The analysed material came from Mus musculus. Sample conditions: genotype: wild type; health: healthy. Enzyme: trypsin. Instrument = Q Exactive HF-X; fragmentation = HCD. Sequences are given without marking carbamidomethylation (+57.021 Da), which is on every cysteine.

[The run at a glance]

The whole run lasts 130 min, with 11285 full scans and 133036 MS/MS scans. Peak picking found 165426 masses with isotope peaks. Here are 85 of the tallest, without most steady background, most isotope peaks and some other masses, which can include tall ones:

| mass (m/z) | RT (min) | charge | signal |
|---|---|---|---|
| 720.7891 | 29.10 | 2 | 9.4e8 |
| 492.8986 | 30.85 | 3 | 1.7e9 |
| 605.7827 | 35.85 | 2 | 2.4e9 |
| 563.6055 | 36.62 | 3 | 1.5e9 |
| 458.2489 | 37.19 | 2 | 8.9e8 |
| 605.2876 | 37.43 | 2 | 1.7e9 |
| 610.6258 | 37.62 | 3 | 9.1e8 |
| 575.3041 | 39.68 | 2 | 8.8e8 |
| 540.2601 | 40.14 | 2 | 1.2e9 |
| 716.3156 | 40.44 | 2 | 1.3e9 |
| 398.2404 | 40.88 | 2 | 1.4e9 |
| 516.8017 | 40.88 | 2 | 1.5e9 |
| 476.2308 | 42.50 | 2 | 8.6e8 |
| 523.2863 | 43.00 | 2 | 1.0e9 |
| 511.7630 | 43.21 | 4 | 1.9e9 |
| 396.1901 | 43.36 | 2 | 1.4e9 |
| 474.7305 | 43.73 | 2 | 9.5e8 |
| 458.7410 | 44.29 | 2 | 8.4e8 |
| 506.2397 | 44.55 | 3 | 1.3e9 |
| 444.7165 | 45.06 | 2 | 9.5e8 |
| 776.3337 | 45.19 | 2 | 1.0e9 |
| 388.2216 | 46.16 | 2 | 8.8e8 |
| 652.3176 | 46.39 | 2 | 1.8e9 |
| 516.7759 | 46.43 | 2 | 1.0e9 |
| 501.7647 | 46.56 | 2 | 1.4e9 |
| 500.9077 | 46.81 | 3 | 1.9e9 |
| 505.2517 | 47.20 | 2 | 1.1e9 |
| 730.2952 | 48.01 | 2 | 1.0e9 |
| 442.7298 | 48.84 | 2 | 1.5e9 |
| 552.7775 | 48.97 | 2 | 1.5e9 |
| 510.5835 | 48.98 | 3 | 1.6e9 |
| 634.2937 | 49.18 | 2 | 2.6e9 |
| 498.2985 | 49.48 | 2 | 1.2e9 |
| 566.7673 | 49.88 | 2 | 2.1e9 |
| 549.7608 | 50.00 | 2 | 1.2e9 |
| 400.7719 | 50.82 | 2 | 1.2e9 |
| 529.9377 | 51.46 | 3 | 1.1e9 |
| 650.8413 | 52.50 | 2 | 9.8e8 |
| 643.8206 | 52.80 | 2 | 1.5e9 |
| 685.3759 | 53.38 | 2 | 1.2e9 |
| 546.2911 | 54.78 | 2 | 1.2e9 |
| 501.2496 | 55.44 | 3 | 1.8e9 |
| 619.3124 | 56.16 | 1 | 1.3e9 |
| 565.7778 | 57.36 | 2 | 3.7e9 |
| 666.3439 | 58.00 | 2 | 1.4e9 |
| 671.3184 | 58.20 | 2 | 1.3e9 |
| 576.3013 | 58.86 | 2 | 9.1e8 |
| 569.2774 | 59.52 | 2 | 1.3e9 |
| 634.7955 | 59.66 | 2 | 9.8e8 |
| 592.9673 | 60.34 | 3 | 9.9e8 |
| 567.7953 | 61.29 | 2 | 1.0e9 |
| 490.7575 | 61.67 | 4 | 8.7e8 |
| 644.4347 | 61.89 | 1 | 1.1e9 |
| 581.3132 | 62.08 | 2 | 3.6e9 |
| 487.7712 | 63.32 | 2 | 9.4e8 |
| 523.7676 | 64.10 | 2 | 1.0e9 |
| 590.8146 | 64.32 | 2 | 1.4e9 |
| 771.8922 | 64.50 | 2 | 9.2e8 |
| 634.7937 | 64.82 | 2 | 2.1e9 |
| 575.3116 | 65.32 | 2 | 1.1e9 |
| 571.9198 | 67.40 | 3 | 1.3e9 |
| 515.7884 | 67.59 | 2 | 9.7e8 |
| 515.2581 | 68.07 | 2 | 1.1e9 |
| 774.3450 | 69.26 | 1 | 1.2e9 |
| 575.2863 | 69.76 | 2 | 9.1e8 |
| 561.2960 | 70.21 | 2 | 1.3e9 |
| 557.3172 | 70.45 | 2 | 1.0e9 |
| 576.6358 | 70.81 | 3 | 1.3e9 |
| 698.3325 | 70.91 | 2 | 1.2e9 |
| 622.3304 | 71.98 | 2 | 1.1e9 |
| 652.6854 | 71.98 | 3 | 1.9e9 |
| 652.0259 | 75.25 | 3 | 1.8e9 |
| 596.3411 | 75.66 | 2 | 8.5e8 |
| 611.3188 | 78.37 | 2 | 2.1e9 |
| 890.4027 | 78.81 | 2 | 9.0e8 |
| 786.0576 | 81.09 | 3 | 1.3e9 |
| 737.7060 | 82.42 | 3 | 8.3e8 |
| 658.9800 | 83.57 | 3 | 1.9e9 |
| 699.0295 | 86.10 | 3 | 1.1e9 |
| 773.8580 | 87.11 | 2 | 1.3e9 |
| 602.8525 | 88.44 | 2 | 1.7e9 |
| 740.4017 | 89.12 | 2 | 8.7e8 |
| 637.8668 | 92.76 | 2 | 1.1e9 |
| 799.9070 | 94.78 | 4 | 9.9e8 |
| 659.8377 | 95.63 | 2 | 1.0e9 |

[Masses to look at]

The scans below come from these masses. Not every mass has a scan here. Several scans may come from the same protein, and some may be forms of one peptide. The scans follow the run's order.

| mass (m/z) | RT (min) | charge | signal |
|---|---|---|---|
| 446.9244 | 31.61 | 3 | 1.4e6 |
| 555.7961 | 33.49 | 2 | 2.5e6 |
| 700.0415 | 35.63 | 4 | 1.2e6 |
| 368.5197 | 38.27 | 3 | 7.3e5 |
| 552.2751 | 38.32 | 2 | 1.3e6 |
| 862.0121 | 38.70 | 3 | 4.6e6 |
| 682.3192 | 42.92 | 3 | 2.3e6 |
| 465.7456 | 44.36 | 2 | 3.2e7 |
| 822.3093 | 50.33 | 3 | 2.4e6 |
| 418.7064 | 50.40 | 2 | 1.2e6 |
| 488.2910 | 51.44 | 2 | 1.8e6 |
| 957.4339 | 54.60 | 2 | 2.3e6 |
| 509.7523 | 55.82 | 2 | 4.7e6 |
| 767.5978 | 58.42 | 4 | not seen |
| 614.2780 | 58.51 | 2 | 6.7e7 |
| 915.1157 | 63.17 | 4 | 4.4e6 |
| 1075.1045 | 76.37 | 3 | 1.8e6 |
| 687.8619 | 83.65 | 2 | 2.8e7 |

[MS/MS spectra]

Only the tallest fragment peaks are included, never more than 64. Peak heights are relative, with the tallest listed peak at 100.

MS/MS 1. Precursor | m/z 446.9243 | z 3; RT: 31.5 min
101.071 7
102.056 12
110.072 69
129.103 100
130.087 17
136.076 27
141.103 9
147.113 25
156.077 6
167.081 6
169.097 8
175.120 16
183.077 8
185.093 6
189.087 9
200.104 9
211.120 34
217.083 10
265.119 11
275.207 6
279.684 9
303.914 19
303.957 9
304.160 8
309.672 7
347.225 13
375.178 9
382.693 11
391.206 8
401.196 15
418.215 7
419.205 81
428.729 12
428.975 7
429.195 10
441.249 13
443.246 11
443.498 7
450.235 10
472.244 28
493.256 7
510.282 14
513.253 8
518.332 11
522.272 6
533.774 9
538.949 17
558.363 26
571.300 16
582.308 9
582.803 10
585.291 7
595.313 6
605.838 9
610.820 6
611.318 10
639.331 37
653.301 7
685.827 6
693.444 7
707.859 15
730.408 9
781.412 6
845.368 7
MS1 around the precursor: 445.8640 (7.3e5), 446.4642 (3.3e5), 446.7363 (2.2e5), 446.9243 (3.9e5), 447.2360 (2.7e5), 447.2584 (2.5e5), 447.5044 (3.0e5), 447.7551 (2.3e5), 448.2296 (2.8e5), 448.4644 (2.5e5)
Top candidate: KMLHVGDPSVKK
ID confidence: almost certain
Next best: none in contention
Protein: Plakophilin-2 (Pkp2, Q9CQ73)
Peak assignments: 110.072 [immonium H], 129.103 [y1-H2O], 130.087 [y1-NH3], 147.113 [y1], 275.207 [y2], 279.684 [y5^2], 382.693 [b7-NH3^2], 391.206 [b7^2], 441.249 [parent-NH3^3], 493.256 [b4-NH3], 510.282 [b4], 558.363 [y5], 605.838 [y11^2], 730.408 [y7], 781.412 [b7]

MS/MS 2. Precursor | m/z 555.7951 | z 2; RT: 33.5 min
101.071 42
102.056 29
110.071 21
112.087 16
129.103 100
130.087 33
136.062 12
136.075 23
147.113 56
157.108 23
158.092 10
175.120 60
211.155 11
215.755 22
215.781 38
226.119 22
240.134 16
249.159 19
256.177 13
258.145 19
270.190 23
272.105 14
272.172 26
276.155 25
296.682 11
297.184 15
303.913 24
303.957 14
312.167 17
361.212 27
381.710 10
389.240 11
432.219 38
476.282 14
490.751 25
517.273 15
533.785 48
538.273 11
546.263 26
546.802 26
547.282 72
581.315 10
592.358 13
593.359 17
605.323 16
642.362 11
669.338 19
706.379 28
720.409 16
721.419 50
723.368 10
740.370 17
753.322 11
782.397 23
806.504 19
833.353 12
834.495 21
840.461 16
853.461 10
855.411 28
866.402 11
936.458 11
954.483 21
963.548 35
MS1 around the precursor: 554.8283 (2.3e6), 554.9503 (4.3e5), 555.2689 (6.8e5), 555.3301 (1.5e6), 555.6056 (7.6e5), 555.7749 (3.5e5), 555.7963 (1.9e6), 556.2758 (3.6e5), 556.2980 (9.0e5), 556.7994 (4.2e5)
Top candidate: RVPTPCAPGR
ID confidence: highly likely
Next best: none in contention
Protein: Latent-transforming growth factor beta-binding protein 4 (Ltbp4, Q8K4G1)
Peak assignments: 112.087 [immonium R-NH3], 157.108 [y1-H2O], 158.092 [y1-NH3], 175.120 [y1], 256.177 [b2], 312.167 [y3-NH3], 547.282 [parent-NH3^2], 782.397 [b7], 855.411 [y8], 954.483 [y9]

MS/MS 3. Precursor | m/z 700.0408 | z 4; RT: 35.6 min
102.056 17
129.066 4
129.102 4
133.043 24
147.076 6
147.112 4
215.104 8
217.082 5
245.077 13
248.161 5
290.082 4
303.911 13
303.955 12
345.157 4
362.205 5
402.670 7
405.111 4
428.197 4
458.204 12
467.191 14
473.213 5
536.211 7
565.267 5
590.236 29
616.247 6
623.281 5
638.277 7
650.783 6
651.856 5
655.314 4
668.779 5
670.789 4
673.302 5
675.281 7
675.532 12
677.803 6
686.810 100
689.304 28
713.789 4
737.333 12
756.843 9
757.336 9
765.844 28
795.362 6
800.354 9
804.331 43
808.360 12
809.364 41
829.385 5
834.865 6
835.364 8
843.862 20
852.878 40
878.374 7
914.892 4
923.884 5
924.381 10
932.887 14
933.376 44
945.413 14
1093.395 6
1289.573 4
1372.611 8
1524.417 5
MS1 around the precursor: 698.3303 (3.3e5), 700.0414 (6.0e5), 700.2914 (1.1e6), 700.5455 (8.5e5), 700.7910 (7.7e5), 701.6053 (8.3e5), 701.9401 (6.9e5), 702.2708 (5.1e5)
Top candidate: GRCTDVDECSSGTPCGLHGQCTNTK
ID confidence: almost certain
Next best: none in contention
Protein: Latent-transforming growth factor beta-binding protein 4 (Ltbp4, Q8K4G1)
Peak assignments: 102.056 [immonium E], 129.102 [y1-H2O], 133.043 [immonium C(cam)], 147.112 [y1], 215.104 [int. DV], 217.082 [int. TD], 245.077 [int. DE], 248.161 [y2], 290.082 [int. EC], 345.157 [b6^2], 362.205 [y3], 402.670 [b7^2], 405.111 [int. DEC], 428.197 [int. PCGL], 458.204 [y12^3], 467.191 [b8^2], 473.213 [y8^2], 590.236 [b5], 623.281 [y5], 638.277 [y11^2], 677.803 [y12-H2O^2], 686.810 [y12^2], 689.304 [b6], 737.333 [y13^2], 756.843 [y14-H2O^2], 757.336 [y14-NH3^2], 765.844 [y14^2], 800.354 [y15-H2O^2], 804.331 [b7], 808.360 [y7], 809.364 [y15^2], 843.862 [y16-H2O^2], 852.878 [y16^2], 923.884 [y17-H2O^2], 924.381 [y17-NH3^2], 932.887 [y17^2], 933.376 [b8], 945.413 [y8], 1093.395 [b9], 1372.611 [y12]

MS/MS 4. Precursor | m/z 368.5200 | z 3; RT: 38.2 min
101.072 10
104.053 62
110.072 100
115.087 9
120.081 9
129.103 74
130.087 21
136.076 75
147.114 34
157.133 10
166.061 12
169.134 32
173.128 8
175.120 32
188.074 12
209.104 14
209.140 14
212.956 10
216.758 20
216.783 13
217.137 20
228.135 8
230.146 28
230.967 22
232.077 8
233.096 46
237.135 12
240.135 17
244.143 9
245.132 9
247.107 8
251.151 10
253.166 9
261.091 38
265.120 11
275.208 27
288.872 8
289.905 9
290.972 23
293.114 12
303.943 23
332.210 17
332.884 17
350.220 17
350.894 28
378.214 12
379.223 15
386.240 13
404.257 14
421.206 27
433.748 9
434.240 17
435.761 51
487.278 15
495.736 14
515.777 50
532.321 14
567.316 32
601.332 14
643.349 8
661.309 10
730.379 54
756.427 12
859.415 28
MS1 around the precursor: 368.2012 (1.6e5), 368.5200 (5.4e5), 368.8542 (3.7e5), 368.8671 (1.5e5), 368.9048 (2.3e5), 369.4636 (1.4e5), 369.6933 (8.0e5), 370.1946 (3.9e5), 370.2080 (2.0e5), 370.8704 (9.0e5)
Top candidate: IMEYYEKK
ID confidence: almost certain
Next best: none in contention
Protein: V-type proton ATPase subunit E 1 (Atp6v1e1, P50518)
Peak assignments: 104.053 [immonium M], 129.103 [y1-H2O], 130.087 [y1-NH3], 136.076 [immonium Y], 147.114 [y1], 217.137 [a2], 245.132 [b2], 275.208 [y2], 386.240 [y3-H2O], 404.257 [y3], 421.206 [y6-H2O^2], 495.736 [y7^2], 567.316 [y4], 730.379 [y5], 859.415 [y6]

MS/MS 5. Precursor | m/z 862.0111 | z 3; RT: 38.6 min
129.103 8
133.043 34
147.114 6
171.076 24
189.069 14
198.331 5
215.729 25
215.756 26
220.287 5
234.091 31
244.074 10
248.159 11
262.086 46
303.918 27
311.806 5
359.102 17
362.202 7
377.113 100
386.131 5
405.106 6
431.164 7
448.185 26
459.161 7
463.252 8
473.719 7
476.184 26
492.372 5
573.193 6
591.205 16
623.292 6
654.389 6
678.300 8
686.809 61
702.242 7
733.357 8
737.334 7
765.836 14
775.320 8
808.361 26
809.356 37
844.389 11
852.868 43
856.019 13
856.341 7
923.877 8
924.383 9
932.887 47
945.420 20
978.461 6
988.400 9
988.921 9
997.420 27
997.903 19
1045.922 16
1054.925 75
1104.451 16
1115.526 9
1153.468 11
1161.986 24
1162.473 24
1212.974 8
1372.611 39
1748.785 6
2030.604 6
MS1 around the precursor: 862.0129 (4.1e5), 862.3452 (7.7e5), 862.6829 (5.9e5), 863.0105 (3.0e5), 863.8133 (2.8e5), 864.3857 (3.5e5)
Relative to scan 3, this peptide measures about 213.12 Da lighter. The peaks in common include scan 3's y8, y12, y12^2, y13^2, y14^2, y15^2, y16^2 and y17^2. Moved by the same mass: scan 3's b5 to 377.113 (b3 here), b6 to 476.184 (b4 here), b7 to 591.205 (b5 here).
Top candidate: CTDVDECSSGTPCGLHGQCTNTK
ID confidence: almost certain
Next best: none in contention
Protein: Latent-transforming growth factor beta-binding protein 4 (Ltbp4, Q8K4G1)
Peak assignments: 129.103 [y1-H2O], 133.043 [a1], 147.114 [y1], 234.091 [a2], 244.074 [b2-H2O], 248.159 [y2], 262.086 [b2], 359.102 [b3-H2O], 362.202 [y3], 377.113 [b3], 405.106 [int. DEC], 448.185 [a4], 463.252 [y4], 476.184 [b4], 573.193 [b5-H2O], 591.205 [b5], 623.292 [y5], 678.300 [y12-NH3^2], 686.809 [y12^2], 702.242 [b6-H2O], 737.334 [y13^2], 765.836 [y14^2], 808.361 [y7], 809.356 [y15^2], 852.868 [y16^2], 856.019 [parent-H2O^3], 856.341 [parent-NH3^3], 923.877 [y17-H2O^2], 924.383 [y17-NH3^2], 932.887 [y17^2], 945.420 [y8], 988.400 [y18-H2O^2], 997.420 [y18^2], 1045.922 [y19-H2O^2], 1054.925 [y19^2], 1104.451 [y20^2], 1115.526 [y10], 1153.468 [y21-NH3^2], 1161.986 [y21^2], 1372.611 [y12]

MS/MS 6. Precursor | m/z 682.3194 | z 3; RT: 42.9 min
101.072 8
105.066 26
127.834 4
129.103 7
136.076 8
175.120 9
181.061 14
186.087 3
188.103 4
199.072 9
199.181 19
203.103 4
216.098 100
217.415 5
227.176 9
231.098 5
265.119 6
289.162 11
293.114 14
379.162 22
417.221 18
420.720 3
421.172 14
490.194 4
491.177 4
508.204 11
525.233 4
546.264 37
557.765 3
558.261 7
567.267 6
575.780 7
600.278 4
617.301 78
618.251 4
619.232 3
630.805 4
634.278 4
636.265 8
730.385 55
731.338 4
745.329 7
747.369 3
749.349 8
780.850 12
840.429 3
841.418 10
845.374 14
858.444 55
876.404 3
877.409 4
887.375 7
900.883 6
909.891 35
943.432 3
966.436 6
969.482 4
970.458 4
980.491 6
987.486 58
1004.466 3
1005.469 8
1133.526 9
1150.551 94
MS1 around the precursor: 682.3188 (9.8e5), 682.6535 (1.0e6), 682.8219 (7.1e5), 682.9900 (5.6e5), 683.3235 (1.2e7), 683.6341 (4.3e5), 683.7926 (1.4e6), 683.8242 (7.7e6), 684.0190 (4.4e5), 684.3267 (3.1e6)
Top candidate: LLEEAEERPEEGGEQSSR
ID confidence: highly likely
Next best: none in contention
Protein: A-kinase anchor protein 9 (Akap9, Q70FJ1)
Peak assignments: 101.072 [immonium Q], 175.120 [y1], 199.181 [a2], 227.176 [b2], 745.329 [y13^2], 780.850 [y14^2], 845.374 [y15^2], 900.883 [y16-H2O^2], 909.891 [y16^2], 966.436 [y17^2]

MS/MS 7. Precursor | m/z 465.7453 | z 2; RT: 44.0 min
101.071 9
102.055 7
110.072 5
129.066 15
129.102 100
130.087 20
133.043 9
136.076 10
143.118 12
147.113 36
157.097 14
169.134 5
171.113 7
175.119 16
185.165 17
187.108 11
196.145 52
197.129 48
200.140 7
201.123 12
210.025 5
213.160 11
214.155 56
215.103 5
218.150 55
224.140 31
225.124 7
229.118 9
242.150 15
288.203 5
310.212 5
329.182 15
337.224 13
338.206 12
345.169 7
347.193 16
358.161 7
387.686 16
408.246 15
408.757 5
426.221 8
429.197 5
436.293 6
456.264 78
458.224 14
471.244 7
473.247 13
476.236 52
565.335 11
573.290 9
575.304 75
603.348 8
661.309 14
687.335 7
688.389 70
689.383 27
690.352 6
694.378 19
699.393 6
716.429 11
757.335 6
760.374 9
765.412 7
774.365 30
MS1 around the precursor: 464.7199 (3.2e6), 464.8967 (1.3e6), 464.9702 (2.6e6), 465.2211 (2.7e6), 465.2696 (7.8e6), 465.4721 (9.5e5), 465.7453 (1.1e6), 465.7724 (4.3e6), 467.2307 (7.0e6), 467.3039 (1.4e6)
Top candidate: not identified

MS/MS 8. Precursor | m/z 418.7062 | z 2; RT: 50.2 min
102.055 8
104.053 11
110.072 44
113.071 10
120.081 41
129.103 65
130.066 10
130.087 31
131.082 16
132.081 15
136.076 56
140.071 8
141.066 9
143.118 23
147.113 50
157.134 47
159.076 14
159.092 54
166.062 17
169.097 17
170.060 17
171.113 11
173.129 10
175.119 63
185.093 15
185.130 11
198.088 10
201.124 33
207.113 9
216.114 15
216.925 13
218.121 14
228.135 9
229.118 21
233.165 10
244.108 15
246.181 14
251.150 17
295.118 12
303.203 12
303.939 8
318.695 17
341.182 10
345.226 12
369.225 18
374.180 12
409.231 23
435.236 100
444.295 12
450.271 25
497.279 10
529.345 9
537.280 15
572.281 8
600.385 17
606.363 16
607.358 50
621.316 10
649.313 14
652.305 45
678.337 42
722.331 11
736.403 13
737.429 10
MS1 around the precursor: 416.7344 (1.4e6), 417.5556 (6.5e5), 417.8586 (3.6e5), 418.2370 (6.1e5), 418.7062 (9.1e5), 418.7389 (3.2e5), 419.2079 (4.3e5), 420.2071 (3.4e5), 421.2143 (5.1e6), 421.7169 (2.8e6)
Top candidate: GTGWPYR
ID confidence: almost certain
Next best: none in contention
Protein: Latent-transforming growth factor beta-binding protein 4 (Ltbp4, Q8K4G1)
Peak assignments: 131.082 [a2], 136.076 [immonium Y], 141.066 [b2-H2O], 159.076 [b2], 159.092 [immonium W], 175.119 [y1], 198.088 [b3-H2O], 435.236 [y3], 621.316 [y4], 678.337 [y5]

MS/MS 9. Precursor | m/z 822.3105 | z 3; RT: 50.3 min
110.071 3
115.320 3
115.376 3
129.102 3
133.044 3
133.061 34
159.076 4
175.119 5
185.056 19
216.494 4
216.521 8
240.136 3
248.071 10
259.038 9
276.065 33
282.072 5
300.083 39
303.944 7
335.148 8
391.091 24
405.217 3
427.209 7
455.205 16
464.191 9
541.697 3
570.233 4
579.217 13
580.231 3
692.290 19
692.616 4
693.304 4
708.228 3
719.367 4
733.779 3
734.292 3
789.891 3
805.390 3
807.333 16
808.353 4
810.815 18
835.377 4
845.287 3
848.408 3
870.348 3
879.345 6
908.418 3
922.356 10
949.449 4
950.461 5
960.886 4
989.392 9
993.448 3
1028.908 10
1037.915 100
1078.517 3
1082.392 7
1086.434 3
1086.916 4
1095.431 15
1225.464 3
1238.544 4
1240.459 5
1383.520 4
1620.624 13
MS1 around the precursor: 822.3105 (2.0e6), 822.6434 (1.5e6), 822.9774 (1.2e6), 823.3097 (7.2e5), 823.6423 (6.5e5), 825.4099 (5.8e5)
Top candidate: DCDPGYHPGPEGTCDDIDECR
ID confidence: almost certain
Next best: none in contention
Protein: Latent-transforming growth factor beta-binding protein 4 (Ltbp4, Q8K4G1)
Peak assignments: 110.071 [immonium H], 133.044 [immonium C(cam)], 159.076 [int. GT], 175.119 [y1], 248.071 [a2], 276.065 [b2], 335.148 [y2], 391.091 [b3], 455.205 [int. PGYH], 464.191 [y3], 541.697 [y8^2], 579.217 [y4], 708.228 [b6], 733.779 [y12^2], 807.333 [y6], 810.815 [y14^2], 845.287 [b7], 870.348 [y15-H2O^2], 879.345 [y15^2], 922.356 [y7], 960.886 [y16^2], 989.392 [y17^2], 1028.908 [y18-H2O^2], 1037.915 [y18^2], 1082.392 [y8], 1086.434 [y19-H2O^2], 1086.916 [y19-NH3^2], 1095.431 [y19^2], 1225.464 [b11], 1240.459 [y10], 1383.520 [b13], 1620.624 [y14]

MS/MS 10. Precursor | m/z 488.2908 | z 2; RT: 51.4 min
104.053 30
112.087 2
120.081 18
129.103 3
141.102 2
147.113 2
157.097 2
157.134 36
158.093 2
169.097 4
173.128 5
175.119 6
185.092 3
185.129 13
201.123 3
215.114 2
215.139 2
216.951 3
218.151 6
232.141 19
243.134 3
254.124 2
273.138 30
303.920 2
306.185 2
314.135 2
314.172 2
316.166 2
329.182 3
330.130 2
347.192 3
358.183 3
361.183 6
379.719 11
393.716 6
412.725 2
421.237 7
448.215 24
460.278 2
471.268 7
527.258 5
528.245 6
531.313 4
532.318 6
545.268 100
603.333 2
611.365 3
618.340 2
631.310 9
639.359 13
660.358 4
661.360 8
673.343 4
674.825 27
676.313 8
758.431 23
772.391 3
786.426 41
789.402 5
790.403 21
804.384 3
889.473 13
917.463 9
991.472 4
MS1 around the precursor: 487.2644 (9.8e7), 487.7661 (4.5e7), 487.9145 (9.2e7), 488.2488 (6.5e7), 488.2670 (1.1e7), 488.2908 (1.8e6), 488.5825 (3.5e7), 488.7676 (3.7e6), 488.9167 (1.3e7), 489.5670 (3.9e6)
Top candidate: not identified
Part of the spectrum fits: LSNRPAFMPSEGR/3 at m/z 487.91, with 175.119 [y1], 201.123 [b2], 232.141 [y2], 361.183 [y3], 448.215 [y4], 471.268 [b4], 545.268 [y5], 639.359 [b6], 676.313 [y6], 786.426 [b7], 917.463 [b8], 991.472 [y9]

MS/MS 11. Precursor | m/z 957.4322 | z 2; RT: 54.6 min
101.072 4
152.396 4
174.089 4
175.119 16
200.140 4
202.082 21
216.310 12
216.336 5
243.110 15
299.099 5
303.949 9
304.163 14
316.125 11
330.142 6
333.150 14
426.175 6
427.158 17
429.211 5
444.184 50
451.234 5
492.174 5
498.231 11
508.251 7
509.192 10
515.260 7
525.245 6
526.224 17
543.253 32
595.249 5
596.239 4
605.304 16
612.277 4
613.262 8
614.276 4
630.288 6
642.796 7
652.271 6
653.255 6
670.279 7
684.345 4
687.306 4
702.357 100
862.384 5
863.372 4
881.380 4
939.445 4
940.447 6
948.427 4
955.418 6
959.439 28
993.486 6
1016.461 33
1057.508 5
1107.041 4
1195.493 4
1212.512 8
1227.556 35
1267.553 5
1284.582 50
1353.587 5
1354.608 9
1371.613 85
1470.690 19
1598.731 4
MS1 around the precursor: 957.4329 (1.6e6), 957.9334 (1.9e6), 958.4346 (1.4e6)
Top candidate: NSNQVSGPNGPCPPGFER
ID confidence: almost certain
Next best: none in contention
Protein: Latent-transforming growth factor beta-binding protein 4 (Ltbp4, Q8K4G1)
Peak assignments: 101.072 [immonium Q], 174.089 [a2], 175.119 [y1], 202.082 [b2], 243.110 [int. NQ], 299.099 [b3-NH3], 304.163 [y2], 316.125 [b3], 330.142 [int. SNQ], 426.175 [b4-H2O], 427.158 [b4-NH3], 429.211 [int. SNQV], 444.184 [b4], 451.234 [y3], 508.251 [y4], 515.260 [a5], 525.245 [b5-H2O], 526.224 [b5-NH3], 543.253 [b5], 605.304 [y5], 612.277 [b6-H2O], 613.262 [b6-NH3], 614.276 [y11^2], 630.288 [b6], 642.796 [y12^2], 670.279 [b7-NH3], 684.345 [y6-H2O], 687.306 [b7], 702.357 [y6], 862.384 [y7], 881.380 [b9-NH3], 948.427 [parent-H2O^2], 955.418 [b10], 959.439 [y8], 1016.461 [y9], 1195.493 [b12-NH3], 1212.512 [b12], 1227.556 [y11], 1267.553 [y12-NH3], 1284.582 [y12], 1353.587 [y13-H2O], 1371.613 [y13], 1470.690 [y14], 1598.731 [y15]

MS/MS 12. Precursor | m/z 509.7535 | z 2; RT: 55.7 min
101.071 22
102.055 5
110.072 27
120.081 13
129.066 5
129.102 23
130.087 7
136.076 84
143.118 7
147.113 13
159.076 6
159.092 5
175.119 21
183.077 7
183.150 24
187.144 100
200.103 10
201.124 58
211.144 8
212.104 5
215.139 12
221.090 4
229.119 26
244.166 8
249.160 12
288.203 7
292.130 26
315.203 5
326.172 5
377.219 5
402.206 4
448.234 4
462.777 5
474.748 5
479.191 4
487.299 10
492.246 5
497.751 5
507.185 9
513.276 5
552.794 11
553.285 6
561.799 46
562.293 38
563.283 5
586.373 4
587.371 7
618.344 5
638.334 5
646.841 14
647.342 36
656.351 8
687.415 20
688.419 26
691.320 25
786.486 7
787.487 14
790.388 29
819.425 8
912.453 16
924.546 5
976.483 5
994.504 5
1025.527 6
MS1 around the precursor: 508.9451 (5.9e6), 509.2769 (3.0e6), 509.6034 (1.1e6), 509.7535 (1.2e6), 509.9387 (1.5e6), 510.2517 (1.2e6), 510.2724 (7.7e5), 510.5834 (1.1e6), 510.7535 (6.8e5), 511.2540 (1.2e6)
Top candidate: DIVENICR
ID confidence: highly likely
Next best: none in contention
Protein: Lamina-associated polypeptide 2, isoforms alpha/zeta (Tmpo, Q61033)
Peak assignments: 102.055 [immonium E], 175.119 [y1], 201.124 [a2], 229.119 [b2], 448.234 [y3], 691.320 [y5], 790.388 [y6]

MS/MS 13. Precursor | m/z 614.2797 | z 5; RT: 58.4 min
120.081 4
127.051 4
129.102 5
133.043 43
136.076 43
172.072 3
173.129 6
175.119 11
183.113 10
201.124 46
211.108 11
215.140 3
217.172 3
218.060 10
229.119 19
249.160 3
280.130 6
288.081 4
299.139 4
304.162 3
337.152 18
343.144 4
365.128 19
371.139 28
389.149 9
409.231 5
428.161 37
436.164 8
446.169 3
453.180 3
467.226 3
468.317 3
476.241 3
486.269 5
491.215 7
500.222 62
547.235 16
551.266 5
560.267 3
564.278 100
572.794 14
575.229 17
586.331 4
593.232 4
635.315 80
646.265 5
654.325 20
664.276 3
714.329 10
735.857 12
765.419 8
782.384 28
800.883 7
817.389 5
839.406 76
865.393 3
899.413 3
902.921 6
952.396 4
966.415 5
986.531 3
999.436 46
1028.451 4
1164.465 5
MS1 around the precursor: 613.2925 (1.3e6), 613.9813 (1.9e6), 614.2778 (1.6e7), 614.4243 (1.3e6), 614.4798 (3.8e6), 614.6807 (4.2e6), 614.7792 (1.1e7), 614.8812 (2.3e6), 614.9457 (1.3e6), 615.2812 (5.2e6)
Top candidate: KVCYYYDGDVGNYYYGQGHPMKPHR
ID confidence: highly likely
Next best: none in contention
Protein: Histone deacetylase 1 (Hdac1, O09106)
Peak assignments: 133.043 [immonium C(cam)], 136.076 [immonium Y], 175.119 [y1], 288.081 [int. DGD], 409.231 [y3], 551.266 [b4], 564.278 [y10-NH3^2], 572.794 [y10^2], 654.325 [y11^2], 714.329 [b5], 735.857 [y12^2], 765.419 [y6], 817.389 [y13^2], 902.921 [y15^2], 1164.465 [b9]
Likely interfering peptide: EVCGFAPYER/2 at m/z 614.28, with 229.119 [b2], 304.162 [y2], 389.149 [b3], 446.169 [b4], 467.226 [y3], 635.315 [y5], 664.276 [b6], 782.384 [y6], 839.406 [y7], 999.436 [y8]

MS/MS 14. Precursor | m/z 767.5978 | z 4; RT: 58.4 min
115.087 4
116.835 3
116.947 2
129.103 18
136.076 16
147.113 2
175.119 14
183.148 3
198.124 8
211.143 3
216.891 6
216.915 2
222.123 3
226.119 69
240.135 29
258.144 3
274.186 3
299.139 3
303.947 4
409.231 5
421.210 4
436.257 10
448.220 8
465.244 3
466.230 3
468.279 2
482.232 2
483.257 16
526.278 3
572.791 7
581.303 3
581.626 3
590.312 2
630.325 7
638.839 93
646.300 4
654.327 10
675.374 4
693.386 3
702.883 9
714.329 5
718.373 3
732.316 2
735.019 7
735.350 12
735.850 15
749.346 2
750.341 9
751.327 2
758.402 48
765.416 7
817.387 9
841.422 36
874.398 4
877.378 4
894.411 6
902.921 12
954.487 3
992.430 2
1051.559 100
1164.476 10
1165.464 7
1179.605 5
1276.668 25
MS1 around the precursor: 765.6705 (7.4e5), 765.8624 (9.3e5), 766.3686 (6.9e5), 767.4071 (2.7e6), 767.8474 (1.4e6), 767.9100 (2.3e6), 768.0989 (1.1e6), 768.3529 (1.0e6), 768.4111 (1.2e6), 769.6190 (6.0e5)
The same neutral mass as scan 13, in a different charge state and at about the same time. The peaks in common include that scan's y1, y3, y6, y10^2, y11^2, y12^2, y13^2 and y15^2.
Top candidate: KVCYYYDGDVGNYYYGQGHPMKPHR
ID confidence: almost certain
Next best: none in contention
Protein: Histone deacetylase 1 (Hdac1, O09106)
Peak assignments: 136.076 [immonium Y], 175.119 [y1], 211.143 [b2-NH3], 409.231 [y3], 572.791 [y10^2], 654.327 [y11^2], 714.329 [b5], 735.850 [y12^2], 765.416 [y6], 817.387 [y13^2], 874.398 [y14^2], 877.378 [b6], 894.411 [y15-NH3^2], 902.921 [y15^2], 992.430 [b7], 1164.476 [b9]

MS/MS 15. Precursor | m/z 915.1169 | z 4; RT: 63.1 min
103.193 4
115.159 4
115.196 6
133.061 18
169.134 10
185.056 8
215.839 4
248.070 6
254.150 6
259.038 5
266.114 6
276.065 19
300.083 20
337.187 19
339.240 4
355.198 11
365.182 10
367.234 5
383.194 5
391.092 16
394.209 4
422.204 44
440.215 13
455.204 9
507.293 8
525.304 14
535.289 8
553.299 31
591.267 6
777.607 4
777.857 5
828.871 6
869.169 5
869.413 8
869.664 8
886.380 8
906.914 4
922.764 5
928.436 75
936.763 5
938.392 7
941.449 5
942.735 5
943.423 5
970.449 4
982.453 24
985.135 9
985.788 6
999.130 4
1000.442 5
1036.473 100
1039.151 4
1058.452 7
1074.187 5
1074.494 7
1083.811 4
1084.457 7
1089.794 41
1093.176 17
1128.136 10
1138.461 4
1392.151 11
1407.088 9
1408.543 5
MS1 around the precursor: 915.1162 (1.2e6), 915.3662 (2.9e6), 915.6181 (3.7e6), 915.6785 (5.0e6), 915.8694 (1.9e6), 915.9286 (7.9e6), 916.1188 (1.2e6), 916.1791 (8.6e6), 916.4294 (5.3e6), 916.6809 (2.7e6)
Against scan 9, this peptide measures about 1192.53 Da heavier. The peaks in common include scan 9's b2 and b3. Moved by the same mass, divided by the ion's charge: scan 9's y14^2 to 1407.088 (y25^2 here).
Top candidate: DCDPGYHPGPEGTCDDIDECREYGSAICGAQR
ID confidence: about even
Next best: none in contention
Protein: Latent-transforming growth factor beta-binding protein 4 (Ltbp4, Q8K4G1), if the peptide is right
Peak assignments: 248.070 [a2], 276.065 [b2], 391.092 [b3], 591.267 [y5], 828.871 [y14^2], 886.380 [y15^2], 938.392 [y25^3], 1000.442 [y17^2], 1089.794 [y29^3], 1128.136 [y30^3], 1407.088 [y25^2]

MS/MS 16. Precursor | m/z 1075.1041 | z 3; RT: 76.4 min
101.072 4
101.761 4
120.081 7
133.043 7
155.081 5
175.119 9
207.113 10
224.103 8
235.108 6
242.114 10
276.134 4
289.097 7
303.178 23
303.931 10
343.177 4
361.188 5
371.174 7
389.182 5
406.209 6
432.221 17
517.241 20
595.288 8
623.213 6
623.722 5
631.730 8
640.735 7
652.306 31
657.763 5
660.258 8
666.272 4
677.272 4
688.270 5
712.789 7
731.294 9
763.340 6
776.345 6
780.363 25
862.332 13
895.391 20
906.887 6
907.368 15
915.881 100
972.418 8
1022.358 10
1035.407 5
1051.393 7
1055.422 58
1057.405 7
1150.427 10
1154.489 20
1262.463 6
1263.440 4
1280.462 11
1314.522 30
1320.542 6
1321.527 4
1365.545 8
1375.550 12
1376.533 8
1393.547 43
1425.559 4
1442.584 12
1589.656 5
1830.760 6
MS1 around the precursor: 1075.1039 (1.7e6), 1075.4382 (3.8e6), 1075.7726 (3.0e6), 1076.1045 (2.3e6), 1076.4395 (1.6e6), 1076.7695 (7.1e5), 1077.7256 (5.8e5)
Top candidate: SFCGAHAM(ox)CQNLPGSFQCVCDQGYEGAR
ID confidence: almost certain
Next best: none in contention
Protein: Latent-transforming growth factor beta-binding protein 4 (Ltbp4, Q8K4G1)
Peak assignments: 101.072 [immonium Q], 120.081 [immonium F], 133.043 [immonium C(cam)], 155.081 [int. PG], 175.119 [y1], 207.113 [a2], 224.103 [int. PGS-H2O], 235.108 [b2], 242.114 [int. PGS], 276.134 [int. FQ], 289.097 [int. CQ], 303.178 [y3], 389.182 [int. PGSF], 432.221 [y4], 517.241 [int. PGSFQ], 595.288 [y5], 631.730 [b11-H2O^2], 640.735 [b11^2], 652.306 [y6], 657.763 [y11^2], 660.258 [b6], 677.272 [int. PGSFQC], 688.270 [b12-H2O^2], 712.789 [y12-H2O^2], 731.294 [b7], 763.340 [y7-NH3], 780.363 [y7], 895.391 [y8], 907.368 [y16-NH3^2], 915.881 [y16^2], 972.418 [y17^2], 1035.407 [b18^2], 1055.422 [y9], 1154.489 [y10], 1263.440 [b11-NH3], 1280.462 [b11], 1314.522 [y11], 1365.545 [a12], 1393.547 [b12], 1425.559 [y12-NH3], 1442.584 [y12], 1589.656 [y13], 1830.760 [y16]

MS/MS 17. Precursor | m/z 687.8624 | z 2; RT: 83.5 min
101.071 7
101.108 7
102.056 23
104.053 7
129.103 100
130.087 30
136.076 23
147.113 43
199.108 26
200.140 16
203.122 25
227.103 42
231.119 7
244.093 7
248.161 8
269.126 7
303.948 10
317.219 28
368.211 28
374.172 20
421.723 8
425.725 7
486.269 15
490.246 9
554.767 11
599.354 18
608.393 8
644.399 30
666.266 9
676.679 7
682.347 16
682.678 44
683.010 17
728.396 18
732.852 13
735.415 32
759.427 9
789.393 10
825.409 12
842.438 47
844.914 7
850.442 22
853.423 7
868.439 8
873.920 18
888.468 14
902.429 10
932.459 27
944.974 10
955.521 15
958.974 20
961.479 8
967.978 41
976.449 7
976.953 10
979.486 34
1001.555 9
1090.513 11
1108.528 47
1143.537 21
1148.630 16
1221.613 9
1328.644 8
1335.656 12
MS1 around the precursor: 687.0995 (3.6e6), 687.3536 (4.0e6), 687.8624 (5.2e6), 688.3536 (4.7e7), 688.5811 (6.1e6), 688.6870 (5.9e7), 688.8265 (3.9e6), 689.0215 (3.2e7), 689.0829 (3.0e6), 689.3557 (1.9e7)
Top candidate: PEFLEDPSVLTK
ID confidence: almost certain
Next best: none in contention
Protein: Lamina-associated polypeptide 2, isoforms alpha/zeta (Tmpo, Q61033)
Peak assignments: 101.108 [immonium K], 102.056 [immonium E], 129.103 [y1-H2O], 130.087 [y1-NH3], 147.113 [y1], 199.108 [a2], 227.103 [b2], 248.161 [y2], 374.172 [b3], 644.399 [y6], 759.427 [y7], 888.468 [y8], 1001.555 [y9], 1148.630 [y10]
Likely interfering peptide: KAGTQIENIEEDFRDGLK/3 at m/z 688.35, with 200.140 [b2], 317.219 [y3], 486.269 [b5], 599.354 [b6], 728.396 [b7], 735.415 [y6], 842.438 [b8], 850.442 [y7], 955.521 [b9], 979.486 [y8], 1108.528 [y9], 1221.613 [y10], 1328.644 [b12], 1335.656 [y11]

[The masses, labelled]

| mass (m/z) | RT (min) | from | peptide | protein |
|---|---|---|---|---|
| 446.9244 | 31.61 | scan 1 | KMLHVGDPSVKK | Pkp2 |
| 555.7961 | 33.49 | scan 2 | RVPTPCAPGR | Ltbp4 |
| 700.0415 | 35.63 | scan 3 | GRCTDVDECSSGTPCGLHGQCTNTK | Ltbp4 |
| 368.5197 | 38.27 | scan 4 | IMEYYEKK | Atp6v1e1 |
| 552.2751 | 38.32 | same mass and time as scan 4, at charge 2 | IMEYYEKK | Atp6v1e1 |
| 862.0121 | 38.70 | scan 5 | CTDVDECSSGTPCGLHGQCTNTK | Ltbp4 |
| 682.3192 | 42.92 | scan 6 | LLEEAEERPEEGGEQSSR | Akap9 |
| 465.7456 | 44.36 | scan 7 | no label | - |
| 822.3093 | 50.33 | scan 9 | DCDPGYHPGPEGTCDDIDECR | Ltbp4 |
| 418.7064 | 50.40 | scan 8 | GTGWPYR | Ltbp4 |
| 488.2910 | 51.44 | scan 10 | no label | - |
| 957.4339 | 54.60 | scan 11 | NSNQVSGPNGPCPPGFER | Ltbp4 |
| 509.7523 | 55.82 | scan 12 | DIVENICR | Tmpo |
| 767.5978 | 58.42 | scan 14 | KVCYYYDGDVGNYYYGQGHPMKPHR | Hdac1 |
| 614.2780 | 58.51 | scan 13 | KVCYYYDGDVGNYYYGQGHPMKPHR | Hdac1 |
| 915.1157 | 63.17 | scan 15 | DCDPGYHPGPEGTCDDIDECREYGSAICGAQR (uncertain) | Ltbp4, if the peptide is right |
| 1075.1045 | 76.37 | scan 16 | SFCGAHAM(ox)CQNLPGSFQCVCDQGYEGAR | Ltbp4 |
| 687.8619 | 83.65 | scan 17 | PEFLEDPSVLTK | Tmpo |

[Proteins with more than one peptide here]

- Scans 2, 3, 5, 8, 9, 11 and 16: 7 peptides of Latent-transforming growth factor beta-binding protein 4 (Ltbp4, Q8K4G1). These scans cover residues 332-349, 636-645, 873-897, 1032-1052, 1099-1126 and 1537-1543 of its 1666 residues. Scan 15 may belong here too.
- Scans 12 and 17: 2 peptides of Lamina-associated polypeptide 2, isoforms alpha/zeta (Tmpo, Q61033). These scans cover residues 2-13 and 322-329 of its 693 residues.